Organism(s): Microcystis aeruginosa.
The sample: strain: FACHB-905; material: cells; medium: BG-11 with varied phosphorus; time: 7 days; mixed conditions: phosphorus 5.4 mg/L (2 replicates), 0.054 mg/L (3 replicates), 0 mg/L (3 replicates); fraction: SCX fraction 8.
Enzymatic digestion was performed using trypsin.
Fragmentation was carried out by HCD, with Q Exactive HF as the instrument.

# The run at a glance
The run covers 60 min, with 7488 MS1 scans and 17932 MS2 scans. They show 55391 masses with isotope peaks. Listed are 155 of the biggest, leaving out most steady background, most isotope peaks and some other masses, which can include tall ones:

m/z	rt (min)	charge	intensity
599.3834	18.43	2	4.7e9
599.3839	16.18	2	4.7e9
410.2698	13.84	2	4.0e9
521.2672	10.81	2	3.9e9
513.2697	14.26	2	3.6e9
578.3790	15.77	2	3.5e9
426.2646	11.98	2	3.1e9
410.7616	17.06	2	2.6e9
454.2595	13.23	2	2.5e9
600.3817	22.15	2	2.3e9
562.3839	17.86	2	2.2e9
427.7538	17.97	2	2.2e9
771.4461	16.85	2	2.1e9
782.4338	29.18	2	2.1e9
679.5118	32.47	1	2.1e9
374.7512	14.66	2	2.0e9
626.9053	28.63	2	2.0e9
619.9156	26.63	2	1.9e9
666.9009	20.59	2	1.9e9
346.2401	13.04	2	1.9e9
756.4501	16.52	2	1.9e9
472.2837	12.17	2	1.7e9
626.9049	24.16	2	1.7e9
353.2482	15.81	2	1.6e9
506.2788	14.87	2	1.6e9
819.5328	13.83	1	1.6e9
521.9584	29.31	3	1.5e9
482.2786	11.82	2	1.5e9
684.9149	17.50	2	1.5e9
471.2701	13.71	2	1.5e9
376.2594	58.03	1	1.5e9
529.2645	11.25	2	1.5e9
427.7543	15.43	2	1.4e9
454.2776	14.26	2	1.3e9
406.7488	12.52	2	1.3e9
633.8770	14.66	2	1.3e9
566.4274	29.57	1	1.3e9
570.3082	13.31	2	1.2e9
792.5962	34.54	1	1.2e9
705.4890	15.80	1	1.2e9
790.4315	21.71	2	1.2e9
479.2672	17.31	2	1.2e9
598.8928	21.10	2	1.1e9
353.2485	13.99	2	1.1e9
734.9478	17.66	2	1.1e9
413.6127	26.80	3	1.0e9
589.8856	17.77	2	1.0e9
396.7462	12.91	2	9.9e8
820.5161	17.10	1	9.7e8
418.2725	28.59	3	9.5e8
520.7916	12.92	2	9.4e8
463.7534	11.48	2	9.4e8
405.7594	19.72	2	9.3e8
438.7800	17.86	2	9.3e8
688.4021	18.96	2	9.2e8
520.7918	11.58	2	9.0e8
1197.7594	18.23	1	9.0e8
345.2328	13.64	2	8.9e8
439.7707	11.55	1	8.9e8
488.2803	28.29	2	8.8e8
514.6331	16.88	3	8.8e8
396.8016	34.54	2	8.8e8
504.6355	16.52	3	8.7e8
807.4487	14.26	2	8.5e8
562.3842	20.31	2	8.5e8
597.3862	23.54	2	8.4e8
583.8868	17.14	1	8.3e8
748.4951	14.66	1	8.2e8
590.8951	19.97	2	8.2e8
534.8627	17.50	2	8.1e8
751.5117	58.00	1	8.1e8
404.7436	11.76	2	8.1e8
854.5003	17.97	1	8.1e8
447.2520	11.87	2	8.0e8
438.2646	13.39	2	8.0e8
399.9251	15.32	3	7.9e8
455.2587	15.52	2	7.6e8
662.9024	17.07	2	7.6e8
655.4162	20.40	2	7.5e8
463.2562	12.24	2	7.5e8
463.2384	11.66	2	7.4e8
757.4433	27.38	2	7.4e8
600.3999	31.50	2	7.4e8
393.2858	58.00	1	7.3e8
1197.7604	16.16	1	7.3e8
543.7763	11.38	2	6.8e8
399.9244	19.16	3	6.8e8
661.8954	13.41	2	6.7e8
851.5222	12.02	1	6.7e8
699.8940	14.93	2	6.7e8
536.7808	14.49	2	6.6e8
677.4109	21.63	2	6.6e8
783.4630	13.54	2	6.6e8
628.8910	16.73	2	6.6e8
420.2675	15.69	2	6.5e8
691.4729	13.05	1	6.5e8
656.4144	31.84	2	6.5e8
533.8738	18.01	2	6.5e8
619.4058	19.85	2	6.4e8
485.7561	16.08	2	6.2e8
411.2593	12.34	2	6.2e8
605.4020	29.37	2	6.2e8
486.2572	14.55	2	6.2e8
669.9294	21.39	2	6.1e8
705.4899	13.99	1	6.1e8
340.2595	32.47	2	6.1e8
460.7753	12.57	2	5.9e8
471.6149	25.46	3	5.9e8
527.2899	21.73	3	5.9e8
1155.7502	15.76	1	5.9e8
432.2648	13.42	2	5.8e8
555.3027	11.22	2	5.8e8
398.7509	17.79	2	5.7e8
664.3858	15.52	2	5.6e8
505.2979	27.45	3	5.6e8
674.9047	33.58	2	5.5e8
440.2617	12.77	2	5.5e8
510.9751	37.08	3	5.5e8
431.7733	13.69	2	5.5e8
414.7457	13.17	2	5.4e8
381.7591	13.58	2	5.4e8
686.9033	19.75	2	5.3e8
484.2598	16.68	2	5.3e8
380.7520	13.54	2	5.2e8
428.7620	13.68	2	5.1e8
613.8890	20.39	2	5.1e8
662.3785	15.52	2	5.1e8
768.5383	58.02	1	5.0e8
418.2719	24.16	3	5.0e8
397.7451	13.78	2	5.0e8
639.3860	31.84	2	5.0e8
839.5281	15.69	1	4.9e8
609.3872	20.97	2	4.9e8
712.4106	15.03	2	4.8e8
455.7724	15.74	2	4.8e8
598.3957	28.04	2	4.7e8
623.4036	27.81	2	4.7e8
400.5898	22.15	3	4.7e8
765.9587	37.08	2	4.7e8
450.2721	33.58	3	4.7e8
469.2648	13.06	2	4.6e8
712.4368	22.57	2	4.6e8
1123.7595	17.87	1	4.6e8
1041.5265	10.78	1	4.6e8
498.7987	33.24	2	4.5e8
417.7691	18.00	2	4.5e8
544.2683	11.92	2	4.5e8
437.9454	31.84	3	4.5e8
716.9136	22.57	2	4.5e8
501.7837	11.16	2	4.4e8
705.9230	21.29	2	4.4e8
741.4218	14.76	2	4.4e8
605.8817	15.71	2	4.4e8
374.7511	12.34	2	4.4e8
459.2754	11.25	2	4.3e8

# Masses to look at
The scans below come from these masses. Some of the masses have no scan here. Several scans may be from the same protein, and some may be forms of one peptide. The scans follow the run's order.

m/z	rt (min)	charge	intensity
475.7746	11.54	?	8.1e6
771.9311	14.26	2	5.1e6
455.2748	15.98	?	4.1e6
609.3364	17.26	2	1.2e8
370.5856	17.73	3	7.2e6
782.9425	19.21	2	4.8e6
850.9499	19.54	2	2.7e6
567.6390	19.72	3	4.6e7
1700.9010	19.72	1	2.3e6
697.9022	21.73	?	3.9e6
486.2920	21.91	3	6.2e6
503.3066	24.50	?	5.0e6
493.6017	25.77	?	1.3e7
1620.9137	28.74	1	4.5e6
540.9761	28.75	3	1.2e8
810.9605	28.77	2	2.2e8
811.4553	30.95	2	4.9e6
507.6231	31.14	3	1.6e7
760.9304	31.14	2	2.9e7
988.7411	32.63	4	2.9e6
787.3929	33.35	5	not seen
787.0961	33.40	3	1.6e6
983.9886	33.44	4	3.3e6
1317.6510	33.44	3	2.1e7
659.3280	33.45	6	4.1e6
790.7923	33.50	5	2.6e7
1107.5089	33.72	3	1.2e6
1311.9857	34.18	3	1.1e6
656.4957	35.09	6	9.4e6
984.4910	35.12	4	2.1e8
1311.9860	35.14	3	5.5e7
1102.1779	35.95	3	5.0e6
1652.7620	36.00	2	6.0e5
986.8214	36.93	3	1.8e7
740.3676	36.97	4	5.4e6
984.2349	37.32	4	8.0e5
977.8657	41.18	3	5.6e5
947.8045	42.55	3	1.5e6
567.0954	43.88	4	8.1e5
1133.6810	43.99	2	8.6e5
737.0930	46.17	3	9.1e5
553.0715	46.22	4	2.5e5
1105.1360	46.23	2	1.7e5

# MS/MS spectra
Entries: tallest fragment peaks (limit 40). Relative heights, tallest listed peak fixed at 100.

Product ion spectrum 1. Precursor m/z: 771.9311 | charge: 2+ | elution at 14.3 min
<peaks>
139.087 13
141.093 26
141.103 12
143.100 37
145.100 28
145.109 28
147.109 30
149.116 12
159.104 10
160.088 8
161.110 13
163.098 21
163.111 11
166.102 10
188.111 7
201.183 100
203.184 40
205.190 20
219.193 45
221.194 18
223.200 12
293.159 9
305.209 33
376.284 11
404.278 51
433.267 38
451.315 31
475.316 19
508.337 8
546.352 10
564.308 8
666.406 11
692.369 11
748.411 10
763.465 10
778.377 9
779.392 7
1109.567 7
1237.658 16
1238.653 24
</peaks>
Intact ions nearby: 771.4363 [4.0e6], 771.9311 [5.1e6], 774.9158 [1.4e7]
Annotation:
451.315 y1 +K(itraq8)
508.337 y2 +G
666.406 y4 +GT
404.278 b1 +(itraq8)-V
475.316 b2 +A
546.352 b3 +A
748.411 b5 +SD
376.284 a1
305.209 cleaved tag
Proposed peptide: (itraq8)-VAASDQ(deam)GTGK(itraq8) [favoured, 75%]; or (itraq8)-VAASDQGTGK(itraq8) via the M+1 peak [outside chance, 15%]
Either deamidation, or the instrument picked a heavier isotope.
Protein: Chaperone protein DnaK (dnaK, B0JW24)

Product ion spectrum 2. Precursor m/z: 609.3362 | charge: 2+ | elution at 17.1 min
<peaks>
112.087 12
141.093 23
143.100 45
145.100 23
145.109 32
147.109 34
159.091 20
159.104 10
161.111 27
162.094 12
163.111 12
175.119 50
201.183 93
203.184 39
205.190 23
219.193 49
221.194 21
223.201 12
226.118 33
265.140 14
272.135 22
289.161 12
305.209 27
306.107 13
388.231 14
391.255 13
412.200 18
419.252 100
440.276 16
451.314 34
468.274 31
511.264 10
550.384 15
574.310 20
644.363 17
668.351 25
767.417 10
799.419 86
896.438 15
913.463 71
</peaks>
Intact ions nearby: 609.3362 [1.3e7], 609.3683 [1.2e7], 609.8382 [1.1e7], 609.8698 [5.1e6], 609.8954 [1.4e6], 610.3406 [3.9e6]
Annotation:
175.119 y1 +R
289.161 y2 +N
388.231 y3 +V
574.310 y4 +W
799.419 y6 +PQ
419.252 b1 +(itraq8)-N
644.363 b3 +PQ
272.135 y2-17
391.255 a1
412.200 int. PQW
511.264 int. PQWV
112.087 Imm-R-17
159.091 Imm-W
305.209 cleaved tag
Proposed peptide: (itraq8)-NPQWVNR [favoured, 70%]; or something else [outside chance, 30%]
Protein: Transketolase (MAE_14970, B0JUD1), if the peptide is right

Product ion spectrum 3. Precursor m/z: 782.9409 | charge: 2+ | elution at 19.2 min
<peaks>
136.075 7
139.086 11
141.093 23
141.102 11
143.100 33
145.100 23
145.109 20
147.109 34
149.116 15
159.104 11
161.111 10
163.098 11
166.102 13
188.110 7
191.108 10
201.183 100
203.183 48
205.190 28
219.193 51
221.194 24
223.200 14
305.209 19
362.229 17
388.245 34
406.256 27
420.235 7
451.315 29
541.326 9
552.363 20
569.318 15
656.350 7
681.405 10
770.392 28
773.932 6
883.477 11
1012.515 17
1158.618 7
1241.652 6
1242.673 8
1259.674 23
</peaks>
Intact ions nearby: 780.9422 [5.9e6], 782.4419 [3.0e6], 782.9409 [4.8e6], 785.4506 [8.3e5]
Annotation:
451.315 y1 +K(itraq8)
552.363 y2 +T
681.405 y3 +E
1158.618 y7
406.256 b1 +(itraq8)-T
569.318 b2 +Y
656.350 b3 +S
770.392 b4 +N
883.477 b5 +L
1012.515 b6 +E
541.326 a2
773.932 precursor-17^2
136.075 Imm-Y
305.209 cleaved tag
Proposed peptide: (itraq8)-TYSNLETK(itraq8) via the M+1 peak [secure, 99%]
Protein: Chaperone protein DnaK (dnaK, B0JW24)

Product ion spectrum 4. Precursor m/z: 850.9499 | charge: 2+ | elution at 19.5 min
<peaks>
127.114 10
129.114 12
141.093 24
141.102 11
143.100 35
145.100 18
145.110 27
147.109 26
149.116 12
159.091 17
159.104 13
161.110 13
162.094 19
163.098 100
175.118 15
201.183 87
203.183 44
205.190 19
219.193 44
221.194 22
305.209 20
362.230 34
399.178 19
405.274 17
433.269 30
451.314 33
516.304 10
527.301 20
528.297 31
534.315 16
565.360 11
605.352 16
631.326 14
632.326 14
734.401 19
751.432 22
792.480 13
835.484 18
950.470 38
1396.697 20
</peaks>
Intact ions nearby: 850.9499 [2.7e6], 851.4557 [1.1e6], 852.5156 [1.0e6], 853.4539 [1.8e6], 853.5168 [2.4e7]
Annotation:
451.314 y1 +K(itraq8)
565.360 y2 +N
751.432 y3 +W
362.230 b1 +(itraq8)-G
433.269 b2 +A
534.315 b3 +T
605.352 b4 +A
734.401 b5 +E
950.470 b7 +TD
516.304 b3-18
405.274 a2
159.091 Imm-W
305.209 cleaved tag
Proposed peptide: (itraq8)-GATAETDWNK(itraq8) [secure, 99%]
Protein: Transketolase (MAE_14970, B0JUD1)

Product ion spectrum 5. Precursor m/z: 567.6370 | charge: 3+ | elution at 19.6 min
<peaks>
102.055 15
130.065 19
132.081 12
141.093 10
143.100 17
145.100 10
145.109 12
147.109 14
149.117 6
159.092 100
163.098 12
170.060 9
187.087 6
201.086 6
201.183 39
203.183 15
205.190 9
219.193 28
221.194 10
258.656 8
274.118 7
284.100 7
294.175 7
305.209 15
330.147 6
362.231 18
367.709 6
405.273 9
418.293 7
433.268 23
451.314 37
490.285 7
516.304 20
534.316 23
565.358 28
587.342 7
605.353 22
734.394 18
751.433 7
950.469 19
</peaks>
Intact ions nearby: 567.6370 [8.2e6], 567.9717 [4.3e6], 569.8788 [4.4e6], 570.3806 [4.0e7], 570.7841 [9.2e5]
Same neutral mass as scan 4, at another charge and at about the same time. Recurring here: that scan's b2, b3, b4, b5, b7, y1, y2 and y3.
Annotation:
451.314 y1 +K(itraq8)
565.358 y2 +N
751.433 y3 +W
362.231 b1 +(itraq8)-G
433.268 b2 +A
534.316 b3 +T
605.353 b4 +A
734.394 b5 +E
950.469 b7 +TD
367.709 y3-17^2
516.304 b3-18
587.342 b4-18
405.273 a2
201.086 int. AE
102.055 Imm-E
159.092 Imm-W
305.209 cleaved tag
Proposed peptide: (itraq8)-GATAETDWNK(itraq8) [secure, 99%]
Protein: Transketolase (MAE_14970, B0JUD1)

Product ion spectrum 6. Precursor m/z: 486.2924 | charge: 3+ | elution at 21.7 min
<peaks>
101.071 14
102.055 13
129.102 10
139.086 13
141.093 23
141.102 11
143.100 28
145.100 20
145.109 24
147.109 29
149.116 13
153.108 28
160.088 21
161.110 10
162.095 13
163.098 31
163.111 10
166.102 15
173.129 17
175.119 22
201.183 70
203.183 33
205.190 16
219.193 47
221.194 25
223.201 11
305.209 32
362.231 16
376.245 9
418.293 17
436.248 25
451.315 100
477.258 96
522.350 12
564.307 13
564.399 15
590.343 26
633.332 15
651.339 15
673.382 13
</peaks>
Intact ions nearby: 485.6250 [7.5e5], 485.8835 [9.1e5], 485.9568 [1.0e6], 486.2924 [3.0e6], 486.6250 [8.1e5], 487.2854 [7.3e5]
Annotation:
451.315 y1 +K(itraq8)
564.399 y2 +L
362.231 b1 +(itraq8)-G
477.258 b2 +D
590.343 b3 +L
673.382 b4-18
305.209 cleaved tag
Proposed peptide: (itraq8)-GDLTNSLK(itraq8) via the M+1 peak [secure, 98%]
Protein: Dihydrolipoyl dehydrogenase (MAE_50450, B0JWY0)

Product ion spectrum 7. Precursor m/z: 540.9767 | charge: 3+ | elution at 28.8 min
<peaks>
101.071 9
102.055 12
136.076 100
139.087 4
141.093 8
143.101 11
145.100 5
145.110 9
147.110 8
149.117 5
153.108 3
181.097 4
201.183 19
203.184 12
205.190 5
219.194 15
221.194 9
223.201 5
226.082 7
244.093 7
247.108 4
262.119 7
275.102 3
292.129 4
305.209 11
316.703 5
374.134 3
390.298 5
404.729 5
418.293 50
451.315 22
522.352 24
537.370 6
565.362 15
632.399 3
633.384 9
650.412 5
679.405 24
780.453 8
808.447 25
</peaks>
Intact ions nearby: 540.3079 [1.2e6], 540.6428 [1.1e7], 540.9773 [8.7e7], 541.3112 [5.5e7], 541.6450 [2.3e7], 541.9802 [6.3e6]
Annotation:
451.315 y1 +K(itraq8)
522.352 y2 +A
650.412 y3 +Q
418.293 b1 +(itraq8)-L
565.362 b2 +F
679.405 b3 +N
808.447 b4 +E
632.399 y3-18
633.384 y3-17
390.298 a1
537.370 a2
780.453 a4
226.082 int. NE-18
244.093 int. NE
262.119 int. FN
292.129 int. YQ
101.071 Imm-Q
102.055 Imm-E
136.076 Imm-Y
305.209 cleaved tag
Proposed peptide: (itraq8)-LFNEYQAK(itraq8) [secure, 99%]
Protein: Transketolase (MAE_14970, B0JUD1)

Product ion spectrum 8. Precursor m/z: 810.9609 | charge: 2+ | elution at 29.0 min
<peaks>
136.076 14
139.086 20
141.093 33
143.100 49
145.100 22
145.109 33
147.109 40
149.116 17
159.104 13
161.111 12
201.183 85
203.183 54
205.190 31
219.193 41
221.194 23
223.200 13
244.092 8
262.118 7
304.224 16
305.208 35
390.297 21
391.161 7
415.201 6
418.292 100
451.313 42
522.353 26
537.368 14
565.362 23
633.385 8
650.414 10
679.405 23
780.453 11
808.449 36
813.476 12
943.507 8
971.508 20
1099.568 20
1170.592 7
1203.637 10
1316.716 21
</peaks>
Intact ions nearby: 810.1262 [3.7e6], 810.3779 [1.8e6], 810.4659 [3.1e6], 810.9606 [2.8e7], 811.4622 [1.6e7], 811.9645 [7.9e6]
The same neutral mass as scan 7, at another charge and at about the same time. The peaks in common include that scan's b1, b2, b3, b4, y1, y2 and y3.
Annotation:
451.313 y1 +K(itraq8)
522.353 y2 +A
650.414 y3 +Q
813.476 y4 +Y
1203.637 y7 +FNE
418.292 b1 +(itraq8)-L
565.362 b2 +F
679.405 b3 +N
808.449 b4 +E
971.508 b5 +Y
1099.568 b6 +Q
1170.592 b7 +A
633.385 y3-17
390.297 a1
537.368 a2
780.453 a4
391.161 int. FNE
136.076 Imm-Y
Proposed peptide: (itraq8)-LFNEYQAK(itraq8) [secure, 99%]
Protein: Transketolase (MAE_14970, B0JUD1)

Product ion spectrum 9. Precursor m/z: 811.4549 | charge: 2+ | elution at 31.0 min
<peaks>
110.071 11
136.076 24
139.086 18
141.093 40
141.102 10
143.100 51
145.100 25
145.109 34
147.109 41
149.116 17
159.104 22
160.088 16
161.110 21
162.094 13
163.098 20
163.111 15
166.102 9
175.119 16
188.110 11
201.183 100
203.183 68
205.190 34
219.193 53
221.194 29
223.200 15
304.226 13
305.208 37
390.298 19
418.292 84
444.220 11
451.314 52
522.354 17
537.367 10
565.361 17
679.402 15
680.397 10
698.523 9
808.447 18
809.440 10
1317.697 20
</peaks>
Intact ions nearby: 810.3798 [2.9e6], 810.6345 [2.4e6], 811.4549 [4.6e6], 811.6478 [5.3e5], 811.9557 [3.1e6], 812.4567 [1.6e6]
Compared with scan 7, the neutral mass is about 0.99 Da heavier. Recurring here: that scan's b1, b2, b3, b4, y1 and y2.
Annotation:
451.314 y1 +K(itraq8)
522.354 y2 +A
418.292 b1 +(itraq8)-L
565.361 b2 +F
679.402 b3 +N
808.447 b4 +E
390.298 a1
537.367 a2
136.076 Imm-Y
305.208 cleaved tag
Proposed peptide: (itraq8)-LFNEYQ(deam)AK(itraq8) [favoured, 70%]; or (itraq8)-LFNEYQAK(itraq8) via the M+1 peak [outside chance, 25%]
Either deamidation, or the instrument picked a heavier isotope.
Protein: Transketolase (MAE_14970, B0JUD1)

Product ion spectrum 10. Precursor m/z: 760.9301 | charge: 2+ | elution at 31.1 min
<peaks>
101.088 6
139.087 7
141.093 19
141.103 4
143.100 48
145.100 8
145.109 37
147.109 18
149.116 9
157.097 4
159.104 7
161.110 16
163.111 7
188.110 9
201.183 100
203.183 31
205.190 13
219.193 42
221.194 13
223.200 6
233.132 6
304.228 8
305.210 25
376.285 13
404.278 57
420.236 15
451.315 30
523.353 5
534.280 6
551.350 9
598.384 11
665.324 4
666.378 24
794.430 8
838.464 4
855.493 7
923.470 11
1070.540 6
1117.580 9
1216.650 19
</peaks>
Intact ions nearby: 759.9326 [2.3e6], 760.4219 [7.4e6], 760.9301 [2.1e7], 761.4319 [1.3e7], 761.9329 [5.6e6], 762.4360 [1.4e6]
Annotation:
451.315 y1 +K(itraq8)
598.384 y2 +F
855.493 y4 +QE
1117.580 y6 +FD
404.278 b1 +(itraq8)-V
551.350 b2 +F
666.378 b3 +D
794.430 b4 +Q
923.470 b5 +E
1070.540 b6 +F
838.464 y4-17
376.285 a1
523.353 a2
305.210 cleaved tag
Proposed peptide: (itraq8)-VFDQEFK(itraq8) [secure, 99%]
Protein: thioredoxin-dependent peroxiredoxin (MAE_35830, B0JNH5)

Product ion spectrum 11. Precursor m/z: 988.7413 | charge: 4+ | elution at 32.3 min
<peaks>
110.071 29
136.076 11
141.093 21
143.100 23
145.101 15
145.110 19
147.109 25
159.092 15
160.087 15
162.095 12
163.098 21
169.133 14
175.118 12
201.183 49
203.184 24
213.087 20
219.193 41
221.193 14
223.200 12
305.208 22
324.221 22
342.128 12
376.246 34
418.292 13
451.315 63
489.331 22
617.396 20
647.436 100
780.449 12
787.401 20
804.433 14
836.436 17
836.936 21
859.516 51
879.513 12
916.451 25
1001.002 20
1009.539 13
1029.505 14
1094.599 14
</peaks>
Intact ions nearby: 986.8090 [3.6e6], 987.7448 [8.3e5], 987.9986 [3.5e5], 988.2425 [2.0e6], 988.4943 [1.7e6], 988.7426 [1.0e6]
Annotation:
451.315 y1 +K(itraq8)
647.436 y3 +PV
324.221 y3^2
859.516 y5 +PD
376.246 b1 +(itraq8)-A
489.331 b2 +I
617.396 b3 +Q
780.449 b4 +Y
879.513 b5 +V
1094.599 b7 +QS
836.436 b12^2
916.451 b13^2 +C(cam)
213.087 int. PD
342.128 int. PDE
110.071 Imm-H
136.076 Imm-Y
159.092 Imm-W
836.936 b12^2 isotope
Proposed peptide: (itraq8)-AIQYVQSHPDEVC(cam)PAGWQEGDATM(ox)VPDPVK(itraq8) via the M+3 peak [probable, 85%]; or something else [outside chance, 15%]
Protein: thioredoxin-dependent peroxiredoxin (MAE_35830, B0JNH5)

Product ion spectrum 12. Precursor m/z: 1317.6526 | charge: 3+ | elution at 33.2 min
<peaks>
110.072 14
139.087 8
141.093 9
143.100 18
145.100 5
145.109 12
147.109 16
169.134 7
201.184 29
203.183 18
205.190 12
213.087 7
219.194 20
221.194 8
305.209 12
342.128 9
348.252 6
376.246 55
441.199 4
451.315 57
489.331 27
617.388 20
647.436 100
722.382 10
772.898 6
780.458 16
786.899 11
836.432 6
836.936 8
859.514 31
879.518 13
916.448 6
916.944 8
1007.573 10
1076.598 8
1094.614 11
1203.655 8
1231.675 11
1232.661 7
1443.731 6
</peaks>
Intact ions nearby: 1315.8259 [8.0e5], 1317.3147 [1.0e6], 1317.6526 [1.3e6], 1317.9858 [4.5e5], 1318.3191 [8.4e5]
Annotation:
451.315 y1 +K(itraq8)
647.436 y3 +PV
859.514 y5 +PD
376.246 b1 +(itraq8)-A
489.331 b2 +I
617.388 b3 +Q
780.458 b4 +Y
879.518 b5 +V
1007.573 b6 +Q
1094.614 b7 +S
1231.675 b8 +H
1443.731 b10 +PD
722.382 b10^2
786.899 b11^2 +E
836.432 b12^2 +V
916.448 b13^2 +C(cam)
1076.598 b7-18
348.252 a1
213.087 int. PD
342.128 int. PDE
441.199 int. PDEV
110.072 Imm-H
305.209 cleaved tag
836.936 b12^2 isotope
916.944 b13^2 isotope
Proposed peptide: (itraq8)-AIQYVQSHPDEVC(cam)PAGWQEGDATM(ox)VPDPVK(itraq8) via the M+2 peak [probable, 95%]
Protein: thioredoxin-dependent peroxiredoxin (MAE_35830, B0JNH5)

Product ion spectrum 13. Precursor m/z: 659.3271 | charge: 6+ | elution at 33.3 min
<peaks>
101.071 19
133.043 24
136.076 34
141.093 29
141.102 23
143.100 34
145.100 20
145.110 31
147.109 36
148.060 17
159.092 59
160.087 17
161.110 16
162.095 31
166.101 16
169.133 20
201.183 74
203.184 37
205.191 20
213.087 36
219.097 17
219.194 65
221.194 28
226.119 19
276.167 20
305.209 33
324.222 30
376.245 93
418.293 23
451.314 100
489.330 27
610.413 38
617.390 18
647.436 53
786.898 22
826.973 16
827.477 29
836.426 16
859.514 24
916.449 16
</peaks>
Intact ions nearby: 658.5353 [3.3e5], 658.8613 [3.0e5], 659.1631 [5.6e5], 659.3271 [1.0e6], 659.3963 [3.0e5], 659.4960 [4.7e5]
Annotation:
451.314 y1 +K(itraq8)
647.436 y3 +PV
324.222 y3^2
859.514 y5 +PD
376.245 b1 +(itraq8)-A
489.330 b2 +I
617.390 b3 +Q
786.898 b11^2
836.426 b12^2 +V
916.449 b13^2 +C(cam)
226.119 int. PAG
101.071 Imm-Q
133.043 Imm-C(cam)
136.076 Imm-Y
159.092 Imm-W
305.209 cleaved tag
Proposed peptide: (itraq8)-AIQYVQSHPDEVC(cam)PAGWQEGDATM(ox)VPDPVK(itraq8) via the M+2 peak [probable, 85%]; or something else [outside chance, 15%]
Protein: thioredoxin-dependent peroxiredoxin (MAE_35830, B0JNH5)

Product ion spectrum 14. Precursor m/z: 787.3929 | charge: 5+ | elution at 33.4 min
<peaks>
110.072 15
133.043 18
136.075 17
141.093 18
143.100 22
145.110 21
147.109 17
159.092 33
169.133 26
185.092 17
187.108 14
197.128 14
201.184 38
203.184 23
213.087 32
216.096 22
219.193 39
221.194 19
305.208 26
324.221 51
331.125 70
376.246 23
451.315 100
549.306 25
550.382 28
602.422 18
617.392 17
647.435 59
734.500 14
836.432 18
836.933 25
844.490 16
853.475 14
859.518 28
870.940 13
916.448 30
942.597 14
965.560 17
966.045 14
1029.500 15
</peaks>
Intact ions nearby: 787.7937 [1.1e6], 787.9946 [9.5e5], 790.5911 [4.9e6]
Annotation:
451.315 y1 +K(itraq8)
550.382 y2 +V
647.435 y3 +P
324.221 y3^2
859.518 y5 +PD
376.246 b1 +(itraq8)-A
617.392 b3 +IQ
836.432 b12^2
916.448 b13^2 +C(cam)
836.933 y13-18^2
169.133 int. VP-28
185.092 int. PD-28
197.128 int. VP
213.087 int. PD
216.096 int. QS
110.072 Imm-H
133.043 Imm-C(cam)
136.075 Imm-Y
159.092 Imm-W
305.208 cleaved tag
Proposed peptide: (itraq8)-AIQYVQSHPDEVC(cam)PAGWQEGDATMVPDPVK(itraq8) [probable, 90%]
Protein: thioredoxin-dependent peroxiredoxin (MAE_35830, B0JNH5)

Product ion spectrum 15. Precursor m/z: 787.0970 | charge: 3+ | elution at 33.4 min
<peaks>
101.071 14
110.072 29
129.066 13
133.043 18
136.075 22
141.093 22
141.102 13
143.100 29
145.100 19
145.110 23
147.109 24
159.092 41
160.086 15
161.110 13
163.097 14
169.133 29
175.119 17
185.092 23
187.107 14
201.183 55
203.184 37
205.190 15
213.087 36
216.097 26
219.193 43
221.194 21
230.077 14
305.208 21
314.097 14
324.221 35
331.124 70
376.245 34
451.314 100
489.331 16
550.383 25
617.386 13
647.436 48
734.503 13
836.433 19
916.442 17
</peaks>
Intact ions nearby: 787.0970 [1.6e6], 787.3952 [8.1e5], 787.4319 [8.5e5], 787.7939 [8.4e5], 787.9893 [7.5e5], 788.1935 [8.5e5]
Annotation:
451.314 y1 +K(itraq8)
550.383 y2 +V
734.503 y4 +AI
216.097 b2 +TN
331.124 b3 +D
314.097 b3-17
230.077 int. GDG
110.072 Imm-H
Proposed peptide: TNDVAGDGTTTATVLAHAIVK(itraq8) [favoured, 80%]; or something else [outside chance, 20%]
Protein: Chaperonin GroEL (groEL1, B0JUI2), if the peptide is right

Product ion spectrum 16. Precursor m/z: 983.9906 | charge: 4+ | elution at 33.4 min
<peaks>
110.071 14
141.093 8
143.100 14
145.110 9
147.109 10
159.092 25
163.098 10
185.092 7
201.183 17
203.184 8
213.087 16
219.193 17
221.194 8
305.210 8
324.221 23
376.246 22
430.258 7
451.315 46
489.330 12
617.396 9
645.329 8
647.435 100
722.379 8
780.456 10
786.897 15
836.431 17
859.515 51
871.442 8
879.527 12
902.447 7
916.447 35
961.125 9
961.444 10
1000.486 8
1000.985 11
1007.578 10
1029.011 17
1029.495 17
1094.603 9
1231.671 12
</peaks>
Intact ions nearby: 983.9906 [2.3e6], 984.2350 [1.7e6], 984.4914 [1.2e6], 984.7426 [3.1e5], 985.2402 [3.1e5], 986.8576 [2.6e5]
Same neutral mass as scan 14, in a different charge state and at about the same time. Shared peaks include scan 14's b1, b3, b12^2, b13^2, y1, y3, y3^2 and y5.
Annotation:
451.315 y1 +K(itraq8)
647.435 y3 +PV
324.221 y3^2
859.515 y5 +PD
430.258 y5^2
376.246 b1 +(itraq8)-A
489.330 b2 +I
617.396 b3 +Q
780.456 b4 +Y
879.527 b5 +V
1007.578 b6 +Q
1094.603 b7 +S
1231.671 b8 +H
722.379 b10^2 +PD
786.897 b11^2 +E
836.431 b12^2 +V
916.447 b13^2 +C(cam)
1000.486 b15^2 +PA
1029.011 b16^2 +G
185.092 int. PD-28
213.087 int. PD
110.071 Imm-H
159.092 Imm-W
305.210 cleaved tag
1000.985 b15^2 isotope
Proposed peptide: (itraq8)-AIQYVQSHPDEVC(cam)PAGWQEGDATMVPDPVK(itraq8) [secure, 99%]
Protein: thioredoxin-dependent peroxiredoxin (MAE_35830, B0JNH5)

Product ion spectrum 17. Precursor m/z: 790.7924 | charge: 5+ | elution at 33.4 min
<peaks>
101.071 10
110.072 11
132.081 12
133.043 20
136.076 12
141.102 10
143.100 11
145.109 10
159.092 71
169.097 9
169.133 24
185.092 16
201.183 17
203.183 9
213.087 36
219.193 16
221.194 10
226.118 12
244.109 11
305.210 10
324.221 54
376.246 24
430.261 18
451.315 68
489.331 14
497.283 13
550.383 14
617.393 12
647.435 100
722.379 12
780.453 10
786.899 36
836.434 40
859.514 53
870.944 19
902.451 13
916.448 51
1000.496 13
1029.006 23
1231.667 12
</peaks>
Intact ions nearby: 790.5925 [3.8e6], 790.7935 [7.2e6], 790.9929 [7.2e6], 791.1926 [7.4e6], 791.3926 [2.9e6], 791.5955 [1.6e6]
Annotation:
451.315 y1 +K(itraq8)
550.383 y2 +V
647.435 y3 +P
324.221 y3^2
859.514 y5 +PD
430.261 y5^2
376.246 b1 +(itraq8)-A
489.331 b2 +I
617.393 b3 +Q
780.453 b4 +Y
1231.667 b8
722.379 b10^2 +PD
786.899 b11^2 +E
836.434 b12^2 +V
916.448 b13^2 +C(cam)
1000.496 b15^2 +PA
1029.006 b16^2 +G
141.102 int. PA-28
169.097 int. PA
185.092 int. PD-28
213.087 int. PD
226.118 int. PAG
244.109 int. GW
101.071 Imm-Q
110.072 Imm-H
133.043 Imm-C(cam)
136.076 Imm-Y
159.092 Imm-W
305.210 cleaved tag
Proposed peptide: (itraq8)-AIQYVQSHPDEVC(cam)PAGWQEGDATM(ox)VPDPVK(itraq8) via the M+1 peak [probable, 95%]
Protein: thioredoxin-dependent peroxiredoxin (MAE_35830, B0JNH5)

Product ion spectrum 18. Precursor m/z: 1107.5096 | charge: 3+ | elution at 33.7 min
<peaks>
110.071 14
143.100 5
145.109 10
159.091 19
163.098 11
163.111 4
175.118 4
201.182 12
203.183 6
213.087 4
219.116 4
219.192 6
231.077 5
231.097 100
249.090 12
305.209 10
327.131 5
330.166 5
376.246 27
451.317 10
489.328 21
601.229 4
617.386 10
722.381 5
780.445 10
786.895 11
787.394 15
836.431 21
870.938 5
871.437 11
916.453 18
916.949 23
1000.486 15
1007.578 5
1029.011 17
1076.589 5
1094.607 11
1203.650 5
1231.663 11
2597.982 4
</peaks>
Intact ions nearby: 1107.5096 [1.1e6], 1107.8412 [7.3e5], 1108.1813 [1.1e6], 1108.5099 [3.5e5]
Against scan 14, this peptide measures about 612.42 Da lighter. Shared peaks include scan 14's b1, b3, b12^2 and b13^2.
Annotation:
231.097 y2 +PD
330.166 y3 +V
376.246 b1 +(itraq8)-A
489.328 b2 +I
617.386 b3 +Q
780.445 b4 +Y
1007.578 b6 +VQ
1094.607 b7 +S
1231.663 b8 +H
722.381 b10^2 +PD
786.895 b11^2 +E
836.431 b12^2 +V
916.453 b13^2 +C(cam)
1000.486 b15^2 +PA
1029.011 b16^2 +G
213.087 y2-18
1076.589 b7-18
231.077 int. TM(ox)-18
249.090 int. TM(ox)
110.071 Imm-H
159.091 Imm-W
305.209 cleaved tag
787.394 b11^2 isotope
916.949 b13^2 isotope
Proposed peptide: (itraq8)-AIQYVQSHPDEVC(cam)PAGWQEGDATM(ox)VPD [probable, 95%]
Protein: thioredoxin-dependent peroxiredoxin (MAE_35830, B0JNH5)

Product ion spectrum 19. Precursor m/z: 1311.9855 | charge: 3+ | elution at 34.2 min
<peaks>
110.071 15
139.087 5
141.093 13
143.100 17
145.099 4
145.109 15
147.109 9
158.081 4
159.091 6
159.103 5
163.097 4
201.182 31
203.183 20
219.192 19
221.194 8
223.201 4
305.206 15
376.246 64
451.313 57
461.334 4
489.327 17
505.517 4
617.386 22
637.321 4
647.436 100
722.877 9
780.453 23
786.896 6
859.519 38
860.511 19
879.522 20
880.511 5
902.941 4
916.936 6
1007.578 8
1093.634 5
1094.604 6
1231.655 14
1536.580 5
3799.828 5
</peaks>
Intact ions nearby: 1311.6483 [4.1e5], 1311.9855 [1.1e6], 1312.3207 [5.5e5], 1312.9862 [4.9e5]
Annotation:
451.313 y1 +K(itraq8)
647.436 y3 +PV
859.519 y5 +PD
376.246 b1 +(itraq8)-A
489.327 b2 +I
617.386 b3 +Q
780.453 b4 +Y
879.522 b5 +V
1007.578 b6 +Q
1094.604 b7 +S
1231.655 b8 +H
786.896 b11^2 +PDE
461.334 a2
110.071 Imm-H
159.091 Imm-W
Proposed peptide: (itraq8)-AIQYVQSHPDEVC(cam)PAGWQEGDATMVPDPVK(itraq8) via the M+1 peak [probable, 90%]
Protein: thioredoxin-dependent peroxiredoxin (MAE_35830, B0JNH5)

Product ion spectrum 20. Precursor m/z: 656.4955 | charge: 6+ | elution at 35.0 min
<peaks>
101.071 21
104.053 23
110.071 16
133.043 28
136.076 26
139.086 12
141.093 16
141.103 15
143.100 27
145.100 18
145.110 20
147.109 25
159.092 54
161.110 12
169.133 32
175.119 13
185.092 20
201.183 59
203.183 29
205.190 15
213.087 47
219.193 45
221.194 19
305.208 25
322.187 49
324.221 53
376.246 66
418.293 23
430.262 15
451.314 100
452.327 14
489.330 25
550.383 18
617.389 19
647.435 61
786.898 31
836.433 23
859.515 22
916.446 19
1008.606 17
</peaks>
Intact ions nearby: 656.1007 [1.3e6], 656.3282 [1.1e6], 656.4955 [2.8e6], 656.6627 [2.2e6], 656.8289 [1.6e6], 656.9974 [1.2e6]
Annotation:
451.314 y1 +K(itraq8)
550.383 y2 +V
647.435 y3 +P
324.221 y3^2
859.515 y5 +PD
430.262 y5^2
376.246 b1 +(itraq8)-A
489.330 b2 +I
617.389 b3 +Q
786.898 b11^2
836.433 b12^2 +V
916.446 b13^2 +C(cam)
185.092 int. PD-28
213.087 int. PD
101.071 Imm-Q
104.053 Imm-M
110.071 Imm-H
133.043 Imm-C(cam)
136.076 Imm-Y
159.092 Imm-W
305.208 cleaved tag
Proposed peptide: (itraq8)-AIQYVQSHPDEVC(cam)PAGWQEGDATMVPDPVK(itraq8) via the M+1 peak [probable, 85%]; or something else [outside chance, 15%]
Protein: thioredoxin-dependent peroxiredoxin (MAE_35830, B0JNH5)

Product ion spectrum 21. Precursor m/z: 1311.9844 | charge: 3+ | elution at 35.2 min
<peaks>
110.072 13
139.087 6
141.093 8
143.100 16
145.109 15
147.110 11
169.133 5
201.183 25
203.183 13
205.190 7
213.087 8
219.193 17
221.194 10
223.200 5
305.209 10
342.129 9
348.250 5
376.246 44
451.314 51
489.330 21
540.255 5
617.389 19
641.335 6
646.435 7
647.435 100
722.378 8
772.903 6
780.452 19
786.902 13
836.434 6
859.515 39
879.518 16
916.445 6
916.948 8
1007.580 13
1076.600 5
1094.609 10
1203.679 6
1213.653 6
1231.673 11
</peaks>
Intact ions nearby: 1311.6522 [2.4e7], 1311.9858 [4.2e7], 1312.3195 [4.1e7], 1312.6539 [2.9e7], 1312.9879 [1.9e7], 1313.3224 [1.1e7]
Annotation:
451.314 y1 +K(itraq8)
647.435 y3 +PV
859.515 y5 +PD
376.246 b1 +(itraq8)-A
489.330 b2 +I
617.389 b3 +Q
780.452 b4 +Y
879.518 b5 +V
1007.580 b6 +Q
1094.609 b7 +S
1231.673 b8 +H
722.378 b10^2 +PD
786.902 b11^2 +E
836.434 b12^2 +V
916.445 b13^2 +C(cam)
772.903 y12-18^2
1076.600 b7-18
1213.653 b8-18
348.250 a1
1203.679 a8
213.087 int. PD
342.129 int. PDE
540.255 int. PAGWQ
110.072 Imm-H
305.209 cleaved tag
916.948 b13^2 isotope
Proposed peptide: (itraq8)-AIQYVQSHPDEVC(cam)PAGWQEGDATMVPDPVK(itraq8) via the M+1 peak [probable, 95%]
Protein: thioredoxin-dependent peroxiredoxin (MAE_35830, B0JNH5)

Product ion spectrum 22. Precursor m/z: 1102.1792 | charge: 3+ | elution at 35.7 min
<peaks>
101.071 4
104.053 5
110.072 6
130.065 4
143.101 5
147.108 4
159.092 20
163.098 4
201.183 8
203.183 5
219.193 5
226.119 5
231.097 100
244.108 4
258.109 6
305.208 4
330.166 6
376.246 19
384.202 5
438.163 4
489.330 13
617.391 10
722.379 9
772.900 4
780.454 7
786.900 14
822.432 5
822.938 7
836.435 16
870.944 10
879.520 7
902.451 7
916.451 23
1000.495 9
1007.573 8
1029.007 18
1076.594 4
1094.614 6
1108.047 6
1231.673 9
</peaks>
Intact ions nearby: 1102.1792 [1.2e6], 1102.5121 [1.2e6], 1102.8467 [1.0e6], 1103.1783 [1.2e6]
Against scan 18, the neutral mass is about 15.99 Da lighter. Recurring here: that scan's b10^2, b11^2, b12^2, b13^2, b15^2, b16^2, y2 and y3.
Annotation:
231.097 y2 +PD
330.166 y3 +V
376.246 b1 +(itraq8)-A
489.330 b2 +I
617.391 b3 +Q
780.454 b4 +Y
879.520 b5 +V
1007.573 b6 +Q
1094.614 b7 +S
1231.673 b8 +H
722.379 b10^2 +PD
786.900 b11^2 +E
836.435 b12^2 +V
916.451 b13^2 +C(cam)
1000.495 b15^2 +PA
1029.007 b16^2 +G
1076.594 b7-18
226.119 int. PAG
244.108 int. GW
258.109 int. QE
101.071 Imm-Q
104.053 Imm-M
110.072 Imm-H
159.092 Imm-W
Proposed peptide: (itraq8)-AIQYVQSHPDEVC(cam)PAGWQEGDATMVPD [secure, 99%]
Protein: thioredoxin-dependent peroxiredoxin (MAE_35830, B0JNH5)

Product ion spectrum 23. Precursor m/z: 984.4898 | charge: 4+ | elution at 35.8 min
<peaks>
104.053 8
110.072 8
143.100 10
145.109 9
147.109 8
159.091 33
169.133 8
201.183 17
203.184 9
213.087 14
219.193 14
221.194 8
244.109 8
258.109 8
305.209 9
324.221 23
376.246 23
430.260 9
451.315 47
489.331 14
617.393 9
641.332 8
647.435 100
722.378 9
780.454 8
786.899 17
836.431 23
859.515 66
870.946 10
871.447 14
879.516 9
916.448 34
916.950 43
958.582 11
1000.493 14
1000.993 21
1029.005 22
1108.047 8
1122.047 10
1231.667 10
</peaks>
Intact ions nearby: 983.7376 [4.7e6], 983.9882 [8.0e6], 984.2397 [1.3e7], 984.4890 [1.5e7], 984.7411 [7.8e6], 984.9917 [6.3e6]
Annotation:
451.315 y1 +K(itraq8)
647.435 y3 +PV
324.221 y3^2
859.515 y5 +PD
430.260 y5^2
958.582 y6 +V
376.246 b1 +(itraq8)-A
489.331 b2 +I
617.393 b3 +Q
780.454 b4 +Y
879.516 b5 +V
1231.667 b8 +QSH
722.378 b10^2 +PD
786.899 b11^2 +E
836.431 b12^2 +V
916.448 b13^2 +C(cam)
1000.493 b15^2 +PA
1029.005 b16^2 +G
1122.047 b17^2 +W
213.087 int. PD
258.109 int. QE
104.053 Imm-M
110.072 Imm-H
159.091 Imm-W
305.209 cleaved tag
916.950 b13^2 isotope
1000.993 b15^2 isotope
Proposed peptide: (itraq8)-AIQYVQSHPDEVC(cam)PAGWQEGDATMVPDPVK(itraq8) via the M+2 peak [probable, 95%]
Protein: thioredoxin-dependent peroxiredoxin (MAE_35830, B0JNH5)

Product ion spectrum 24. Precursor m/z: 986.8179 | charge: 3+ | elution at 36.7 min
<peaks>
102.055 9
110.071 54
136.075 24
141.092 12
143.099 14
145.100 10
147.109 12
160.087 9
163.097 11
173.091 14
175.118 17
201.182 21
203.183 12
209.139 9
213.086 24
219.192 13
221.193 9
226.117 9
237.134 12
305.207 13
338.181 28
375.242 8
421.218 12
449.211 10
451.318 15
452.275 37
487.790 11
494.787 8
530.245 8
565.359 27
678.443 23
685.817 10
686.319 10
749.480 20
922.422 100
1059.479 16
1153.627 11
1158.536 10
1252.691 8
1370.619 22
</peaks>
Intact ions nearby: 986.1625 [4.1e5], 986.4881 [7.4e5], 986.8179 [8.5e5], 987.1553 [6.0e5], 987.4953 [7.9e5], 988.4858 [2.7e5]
Annotation:
175.118 y1 +R
338.181 y2 +Y
922.422 y7
1059.479 y8 +H
530.245 y8^2
1158.536 y9 +V
1370.619 y11 +PD
685.817 y11^2
452.275 b1 +(itraq8)-F
565.359 b2 +L
678.443 b3 +L
749.480 b4 +A
1153.627 b8
1252.691 b9 +V
449.211 y3-18
209.139 int. VH-28
213.086 int. DP
226.117 int. PQ
237.134 int. VH
102.055 Imm-E
110.071 Imm-H
136.075 Imm-Y
686.319 y11^2 isotope
Proposed peptide: (itraq8)-FLLASTSEVYGDPDVHPQTEEYR via the M+1 peak [secure, 99%]
Protein: UDP-glucuronate decarboxylase (rfbB, B0JWF6)

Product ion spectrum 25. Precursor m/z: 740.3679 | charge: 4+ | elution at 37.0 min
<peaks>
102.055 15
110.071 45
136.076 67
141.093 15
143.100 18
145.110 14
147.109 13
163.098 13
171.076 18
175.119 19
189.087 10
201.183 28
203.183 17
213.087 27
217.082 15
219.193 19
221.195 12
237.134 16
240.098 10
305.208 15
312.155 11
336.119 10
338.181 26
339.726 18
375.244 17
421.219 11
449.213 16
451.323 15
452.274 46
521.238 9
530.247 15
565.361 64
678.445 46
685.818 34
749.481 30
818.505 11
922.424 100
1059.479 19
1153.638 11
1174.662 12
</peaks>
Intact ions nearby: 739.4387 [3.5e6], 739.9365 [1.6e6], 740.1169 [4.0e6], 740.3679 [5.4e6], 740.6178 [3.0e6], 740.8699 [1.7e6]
Annotation:
175.119 y1 +R
338.181 y2 +Y
922.424 y7
1059.479 y8 +H
530.247 y8^2
685.818 y11^2 +PDV
452.274 b1 +(itraq8)-F
565.361 b2 +L
678.445 b3 +L
749.481 b4 +A
1153.638 b8
449.213 y3-18
521.238 y8-18^2
818.505 b5-18
171.076 int. ST-18
189.087 int. ST
213.087 int. DP
217.082 int. SE
237.134 int. VH
312.155 int. PDV
336.119 int. YGD
102.055 Imm-E
110.071 Imm-H
136.076 Imm-Y
Proposed peptide: (itraq8)-FLLASTSEVYGDPDVHPQTEEYR via the M+1 peak [probable, 90%]
Protein: UDP-glucuronate decarboxylase (rfbB, B0JWF6)

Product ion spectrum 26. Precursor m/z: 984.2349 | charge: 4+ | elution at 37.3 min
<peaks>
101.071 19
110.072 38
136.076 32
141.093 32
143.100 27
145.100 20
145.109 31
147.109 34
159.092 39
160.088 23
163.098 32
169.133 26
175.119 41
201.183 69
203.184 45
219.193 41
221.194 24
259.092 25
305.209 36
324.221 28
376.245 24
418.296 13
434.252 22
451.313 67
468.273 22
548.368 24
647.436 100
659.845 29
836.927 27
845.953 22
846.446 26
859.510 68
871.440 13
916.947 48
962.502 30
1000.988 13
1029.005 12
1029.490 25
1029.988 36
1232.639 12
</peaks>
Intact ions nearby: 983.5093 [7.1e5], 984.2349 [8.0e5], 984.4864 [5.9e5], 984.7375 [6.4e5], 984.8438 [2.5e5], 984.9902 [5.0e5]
Annotation:
451.313 y1 +K(itraq8)
647.436 y3 +PV
324.221 y3^2
859.510 y5 +PD
376.245 b1 +(itraq8)-A
1232.639 b8
836.927 b12^2
916.947 b13^2 +C(cam)
1000.988 b15^2 +PA
1029.490 b16^2 +G
101.071 Imm-Q
110.072 Imm-H
136.076 Imm-Y
159.092 Imm-W
305.209 cleaved tag
1029.988 b16^2 isotope
Proposed peptide: (itraq8)-AIQYVQ(deam)SHPDEVC(cam)PAGWQEGDATMVPDPVK(itraq8) [uncertain, 45%]; or (itraq8)-AIQ(deam)YVQSHPDEVC(cam)PAGWQEGDATMVPDPVK(itraq8) [uncertain, 40%]; or something else [outside chance, 15%]
Too few site-determining ions to place the modification firmly.
Protein: thioredoxin-dependent peroxiredoxin (MAE_35830, B0JNH5)

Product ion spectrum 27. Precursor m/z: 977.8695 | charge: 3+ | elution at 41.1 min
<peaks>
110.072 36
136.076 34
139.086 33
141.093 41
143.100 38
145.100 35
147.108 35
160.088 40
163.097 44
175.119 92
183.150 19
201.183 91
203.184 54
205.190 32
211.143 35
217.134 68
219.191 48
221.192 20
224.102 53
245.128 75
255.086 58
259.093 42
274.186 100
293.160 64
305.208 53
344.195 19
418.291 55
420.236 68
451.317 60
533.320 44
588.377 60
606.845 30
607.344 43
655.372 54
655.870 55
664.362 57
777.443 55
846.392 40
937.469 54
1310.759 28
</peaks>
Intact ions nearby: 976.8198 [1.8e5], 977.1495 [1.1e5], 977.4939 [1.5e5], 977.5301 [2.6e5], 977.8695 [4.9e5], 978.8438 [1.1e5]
Annotation:
451.317 y1 +K(itraq8)
588.377 y2 +H
606.845 y8^2
655.372 y9^2 +P
420.236 b1 +(itraq8)-D
533.320 b2 +I
664.362 b3 +M
777.443 b4 +L
937.469 b5 +C(cam)
344.195 int. VPF
607.344 int. PPGIEI
110.072 Imm-H
655.870 y9^2 isotope
Proposed peptide: (itraq8)-DIMLC(cam)PGSVPFVPPGIEIDHK(itraq8) via the M+2 peak [probable, 90%]
Protein: Dihydrolipoyl dehydrogenase (MAE_50450, B0JWY0)

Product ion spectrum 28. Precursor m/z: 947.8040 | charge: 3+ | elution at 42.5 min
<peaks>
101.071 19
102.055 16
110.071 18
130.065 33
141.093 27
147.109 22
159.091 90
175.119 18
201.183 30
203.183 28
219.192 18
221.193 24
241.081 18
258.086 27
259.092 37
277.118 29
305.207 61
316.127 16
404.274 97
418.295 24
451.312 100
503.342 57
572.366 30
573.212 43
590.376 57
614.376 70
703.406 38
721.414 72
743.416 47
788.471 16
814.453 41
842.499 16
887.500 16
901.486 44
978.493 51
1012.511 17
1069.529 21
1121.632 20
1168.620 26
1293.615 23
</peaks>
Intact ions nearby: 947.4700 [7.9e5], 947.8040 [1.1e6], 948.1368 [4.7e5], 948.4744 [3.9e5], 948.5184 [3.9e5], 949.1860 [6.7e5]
Annotation:
451.312 y1 +K(itraq8)
614.376 y2 +Y
743.416 y3 +E
814.453 y4 +A
901.486 y5 +S
404.274 b1 +(itraq8)-V
503.342 b2 +V
590.376 b3 +S
721.414 b4 +M
978.493 b6 +PC(cam)
1293.615 b8 +WE
1012.511 y6-17
572.366 b3-18
703.406 b4-18
241.081 int. EE-18
258.086 int. PC(cam)
259.092 int. EE
277.118 int. FE
316.127 int. WE
101.071 Imm-Q
102.055 Imm-E
159.091 Imm-W
305.207 cleaved tag
Proposed peptide: (itraq8)-VVSMPC(cam)WELFEEQSAEYK(itraq8) via the M+1 peak [secure, 98%]
Protein: Transketolase (MAE_14970, B0JUD1)

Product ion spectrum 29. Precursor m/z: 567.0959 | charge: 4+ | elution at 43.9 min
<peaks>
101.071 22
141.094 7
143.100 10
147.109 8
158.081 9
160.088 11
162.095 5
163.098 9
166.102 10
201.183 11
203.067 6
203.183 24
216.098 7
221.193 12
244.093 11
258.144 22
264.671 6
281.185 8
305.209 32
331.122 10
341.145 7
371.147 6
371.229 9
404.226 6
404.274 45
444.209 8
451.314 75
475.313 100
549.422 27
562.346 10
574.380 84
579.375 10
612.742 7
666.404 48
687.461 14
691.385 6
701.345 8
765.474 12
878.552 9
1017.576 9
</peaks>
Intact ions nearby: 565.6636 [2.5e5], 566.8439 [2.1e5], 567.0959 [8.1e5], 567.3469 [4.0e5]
Annotation:
451.314 y1 +K(itraq8)
579.375 y2 +Q
666.404 y3 +S
765.474 y4 +V
878.552 y5 +I
404.274 b1 +(itraq8)-V
475.313 b2 +A
574.380 b3 +V
687.461 b4 +L
1017.576 b7 +SDQ
562.346 y2-17
216.098 int. SQ
244.093 int. DQ
258.144 int. SAV
331.122 int. SDQ
101.071 Imm-Q
305.209 cleaved tag
Proposed peptide: (itraq8)-VAVLSDQISAVIVSQK(itraq8) [secure, 99%]
Protein: UPF0367 protein MAE_19160 (MAE_19160, B0JWQ8)

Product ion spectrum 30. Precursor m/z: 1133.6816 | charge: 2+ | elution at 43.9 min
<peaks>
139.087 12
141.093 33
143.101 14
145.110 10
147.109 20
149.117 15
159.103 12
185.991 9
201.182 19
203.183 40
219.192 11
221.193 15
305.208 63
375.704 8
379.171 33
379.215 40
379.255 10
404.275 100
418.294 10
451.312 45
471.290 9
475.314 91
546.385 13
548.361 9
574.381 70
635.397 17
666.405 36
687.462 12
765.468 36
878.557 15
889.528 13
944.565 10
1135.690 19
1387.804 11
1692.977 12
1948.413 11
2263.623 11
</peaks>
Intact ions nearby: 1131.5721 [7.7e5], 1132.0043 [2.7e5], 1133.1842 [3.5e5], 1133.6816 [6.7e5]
Annotation:
451.312 y1 +K(itraq8)
666.405 y3 +SQ
765.468 y4 +V
878.557 y5 +I
1135.690 y8 +SAV
404.275 b1 +(itraq8)-V
475.314 b2 +A
574.381 b3 +V
687.462 b4 +L
889.528 b6 +SD
1387.804 b11
546.385 a3
305.208 cleaved tag
Proposed peptide: (itraq8)-VAVLSDQISAVIVSQK(itraq8) via the M+1 peak [secure, 99%]
Protein: UPF0367 protein MAE_19160 (MAE_19160, B0JWQ8)

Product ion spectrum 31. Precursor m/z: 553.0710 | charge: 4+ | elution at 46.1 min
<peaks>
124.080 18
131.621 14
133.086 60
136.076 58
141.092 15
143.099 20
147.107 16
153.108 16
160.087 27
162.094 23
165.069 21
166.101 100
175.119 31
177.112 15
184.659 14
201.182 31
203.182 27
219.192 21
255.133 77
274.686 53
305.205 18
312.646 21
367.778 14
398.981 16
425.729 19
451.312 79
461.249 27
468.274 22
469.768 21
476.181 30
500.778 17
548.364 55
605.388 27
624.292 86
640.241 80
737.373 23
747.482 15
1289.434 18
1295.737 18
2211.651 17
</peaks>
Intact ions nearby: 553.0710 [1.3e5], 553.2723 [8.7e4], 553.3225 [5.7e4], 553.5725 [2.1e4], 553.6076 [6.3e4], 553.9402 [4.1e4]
Annotation:
451.312 y1 +K(itraq8)
548.364 y2 +P
274.686 y2^2
605.388 y3 +G
624.292 b3 +(itraq8)-GM(ox)D
737.373 b4 +L
Proposed peptide: (itraq8)-GM(ox)DLLAEAVAVTLGPK(itraq8) [probable, 90%]
Protein: Chaperonin GroEL (groEL1, B0JUI2)

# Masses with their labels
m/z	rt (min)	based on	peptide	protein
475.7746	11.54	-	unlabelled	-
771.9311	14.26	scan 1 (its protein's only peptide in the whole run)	(itraq8)-VAASDQ(deam)GTGK(itraq8) (uncertain)	dnaK (rests on one peptide)
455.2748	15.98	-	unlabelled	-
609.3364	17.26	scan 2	(itraq8)-NPQWVNR (uncertain)	Transketolase (B0JUD1), if the peptide is right
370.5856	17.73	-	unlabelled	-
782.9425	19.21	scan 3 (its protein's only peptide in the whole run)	(itraq8)-TYSNLETK(itraq8) via the M+1 peak	dnaK (rests on one peptide)
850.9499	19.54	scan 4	(itraq8)-GATAETDWNK(itraq8)	Transketolase (B0JUD1)
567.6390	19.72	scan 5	(itraq8)-GATAETDWNK(itraq8)	Transketolase (B0JUD1)
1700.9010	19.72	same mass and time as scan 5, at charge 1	(itraq8)-GATAETDWNK(itraq8)	Transketolase (B0JUD1)
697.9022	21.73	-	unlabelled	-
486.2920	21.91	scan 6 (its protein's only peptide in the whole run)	(itraq8)-GDLTNSLK(itraq8) via the M+1 peak	Dihydrolipoyl dehydrogenase (B0JWY0) (rests on one peptide)
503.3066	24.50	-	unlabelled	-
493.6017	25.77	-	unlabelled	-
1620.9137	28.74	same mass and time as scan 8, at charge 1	(itraq8)-LFNEYQAK(itraq8)	Transketolase (B0JUD1)
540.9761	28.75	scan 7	(itraq8)-LFNEYQAK(itraq8)	Transketolase (B0JUD1)
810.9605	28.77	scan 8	(itraq8)-LFNEYQAK(itraq8)	Transketolase (B0JUD1)
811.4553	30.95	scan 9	(itraq8)-LFNEYQ(deam)AK(itraq8) (uncertain)	Transketolase (B0JUD1)
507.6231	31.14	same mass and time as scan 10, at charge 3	(itraq8)-VFDQEFK(itraq8)	thioredoxin-dependent peroxiredoxin (B0JNH5)
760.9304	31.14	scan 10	(itraq8)-VFDQEFK(itraq8)	thioredoxin-dependent peroxiredoxin (B0JNH5)
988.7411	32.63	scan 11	(itraq8)-AIQYVQSHPDEVC(cam)PAGWQEGDATM(ox)VPDPVK(itraq8) via the M+3 peak	thioredoxin-dependent peroxiredoxin (B0JNH5)
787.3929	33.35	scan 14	(itraq8)-AIQYVQSHPDEVC(cam)PAGWQEGDATMVPDPVK(itraq8)	thioredoxin-dependent peroxiredoxin (B0JNH5)
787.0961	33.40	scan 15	TNDVAGDGTTTATVLAHAIVK(itraq8) (uncertain)	groEL1, if the peptide is right
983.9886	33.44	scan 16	(itraq8)-AIQYVQSHPDEVC(cam)PAGWQEGDATMVPDPVK(itraq8)	thioredoxin-dependent peroxiredoxin (B0JNH5)
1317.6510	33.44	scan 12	(itraq8)-AIQYVQSHPDEVC(cam)PAGWQEGDATM(ox)VPDPVK(itraq8) via the M+2 peak	thioredoxin-dependent peroxiredoxin (B0JNH5)
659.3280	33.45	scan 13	(itraq8)-AIQYVQSHPDEVC(cam)PAGWQEGDATM(ox)VPDPVK(itraq8) via the M+2 peak	thioredoxin-dependent peroxiredoxin (B0JNH5)
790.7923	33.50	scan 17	(itraq8)-AIQYVQSHPDEVC(cam)PAGWQEGDATM(ox)VPDPVK(itraq8) via the M+1 peak	thioredoxin-dependent peroxiredoxin (B0JNH5)
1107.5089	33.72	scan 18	(itraq8)-AIQYVQSHPDEVC(cam)PAGWQEGDATM(ox)VPD	thioredoxin-dependent peroxiredoxin (B0JNH5)
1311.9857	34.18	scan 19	(itraq8)-AIQYVQSHPDEVC(cam)PAGWQEGDATMVPDPVK(itraq8) via the M+1 peak	thioredoxin-dependent peroxiredoxin (B0JNH5)
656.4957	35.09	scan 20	(itraq8)-AIQYVQSHPDEVC(cam)PAGWQEGDATMVPDPVK(itraq8) via the M+1 peak	thioredoxin-dependent peroxiredoxin (B0JNH5)
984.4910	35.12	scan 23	(itraq8)-AIQYVQSHPDEVC(cam)PAGWQEGDATMVPDPVK(itraq8) via the M+2 peak	thioredoxin-dependent peroxiredoxin (B0JNH5)
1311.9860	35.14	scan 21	(itraq8)-AIQYVQSHPDEVC(cam)PAGWQEGDATMVPDPVK(itraq8) via the M+1 peak	thioredoxin-dependent peroxiredoxin (B0JNH5)
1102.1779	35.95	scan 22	(itraq8)-AIQYVQSHPDEVC(cam)PAGWQEGDATMVPD	thioredoxin-dependent peroxiredoxin (B0JNH5)
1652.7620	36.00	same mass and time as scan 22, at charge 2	(itraq8)-AIQYVQSHPDEVC(cam)PAGWQEGDATMVPD	thioredoxin-dependent peroxiredoxin (B0JNH5)
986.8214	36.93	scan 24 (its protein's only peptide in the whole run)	(itraq8)-FLLASTSEVYGDPDVHPQTEEYR via the M+1 peak	rfbB (rests on one peptide)
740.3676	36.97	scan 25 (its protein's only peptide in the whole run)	(itraq8)-FLLASTSEVYGDPDVHPQTEEYR via the M+1 peak	rfbB (rests on one peptide)
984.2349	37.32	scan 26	(itraq8)-AIQYVQ(deam)SHPDEVC(cam)PAGWQEGDATMVPDPVK(itraq8) (site uncertain)	thioredoxin-dependent peroxiredoxin (B0JNH5)
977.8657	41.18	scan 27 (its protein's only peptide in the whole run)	(itraq8)-DIMLC(cam)PGSVPFVPPGIEIDHK(itraq8) via the M+2 peak	Dihydrolipoyl dehydrogenase (B0JWY0) (rests on one peptide)
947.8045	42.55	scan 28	(itraq8)-VVSMPC(cam)WELFEEQSAEYK(itraq8) via the M+1 peak	Transketolase (B0JUD1)
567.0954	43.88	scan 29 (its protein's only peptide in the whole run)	(itraq8)-VAVLSDQISAVIVSQK(itraq8)	MAE_19160 (rests on one peptide)
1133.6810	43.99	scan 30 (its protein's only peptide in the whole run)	(itraq8)-VAVLSDQISAVIVSQK(itraq8) via the M+1 peak	MAE_19160 (rests on one peptide)
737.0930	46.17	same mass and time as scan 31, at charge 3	(itraq8)-GM(ox)DLLAEAVAVTLGPK(itraq8)	groEL1
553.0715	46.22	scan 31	(itraq8)-GM(ox)DLLAEAVAVTLGPK(itraq8)	groEL1
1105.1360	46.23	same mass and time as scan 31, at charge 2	(itraq8)-GM(ox)DLLAEAVAVTLGPK(itraq8)	groEL1

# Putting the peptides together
- Scans 1 and 3: 2 peptides of Chaperone protein DnaK (dnaK, B0JW24). These scans cover residues 480-489 and 650-657 of its 682 residues.
- Scans 4, 5, 7, 8, 9 and 28: 3 peptides of Transketolase (MAE_14970, B0JUD1). These scans cover residues 308-325 and 584-601 of its 668 residues. Scan 2 may belong here too.
- Scans 6 and 27: 2 peptides of Dihydrolipoyl dehydrogenase (MAE_50450, B0JWY0). These scans cover residues 109-116 and 150-170 of its 485 residues.
- Scans 10, 11, 12, 13, 14, 16, 17, 18, 19, 20, 21, 22, 23 and 26: 3 peptides of thioredoxin-dependent peroxiredoxin (MAE_35830, B0JNH5). These scans cover residues 21-27 and 162-191 of its 199 residues.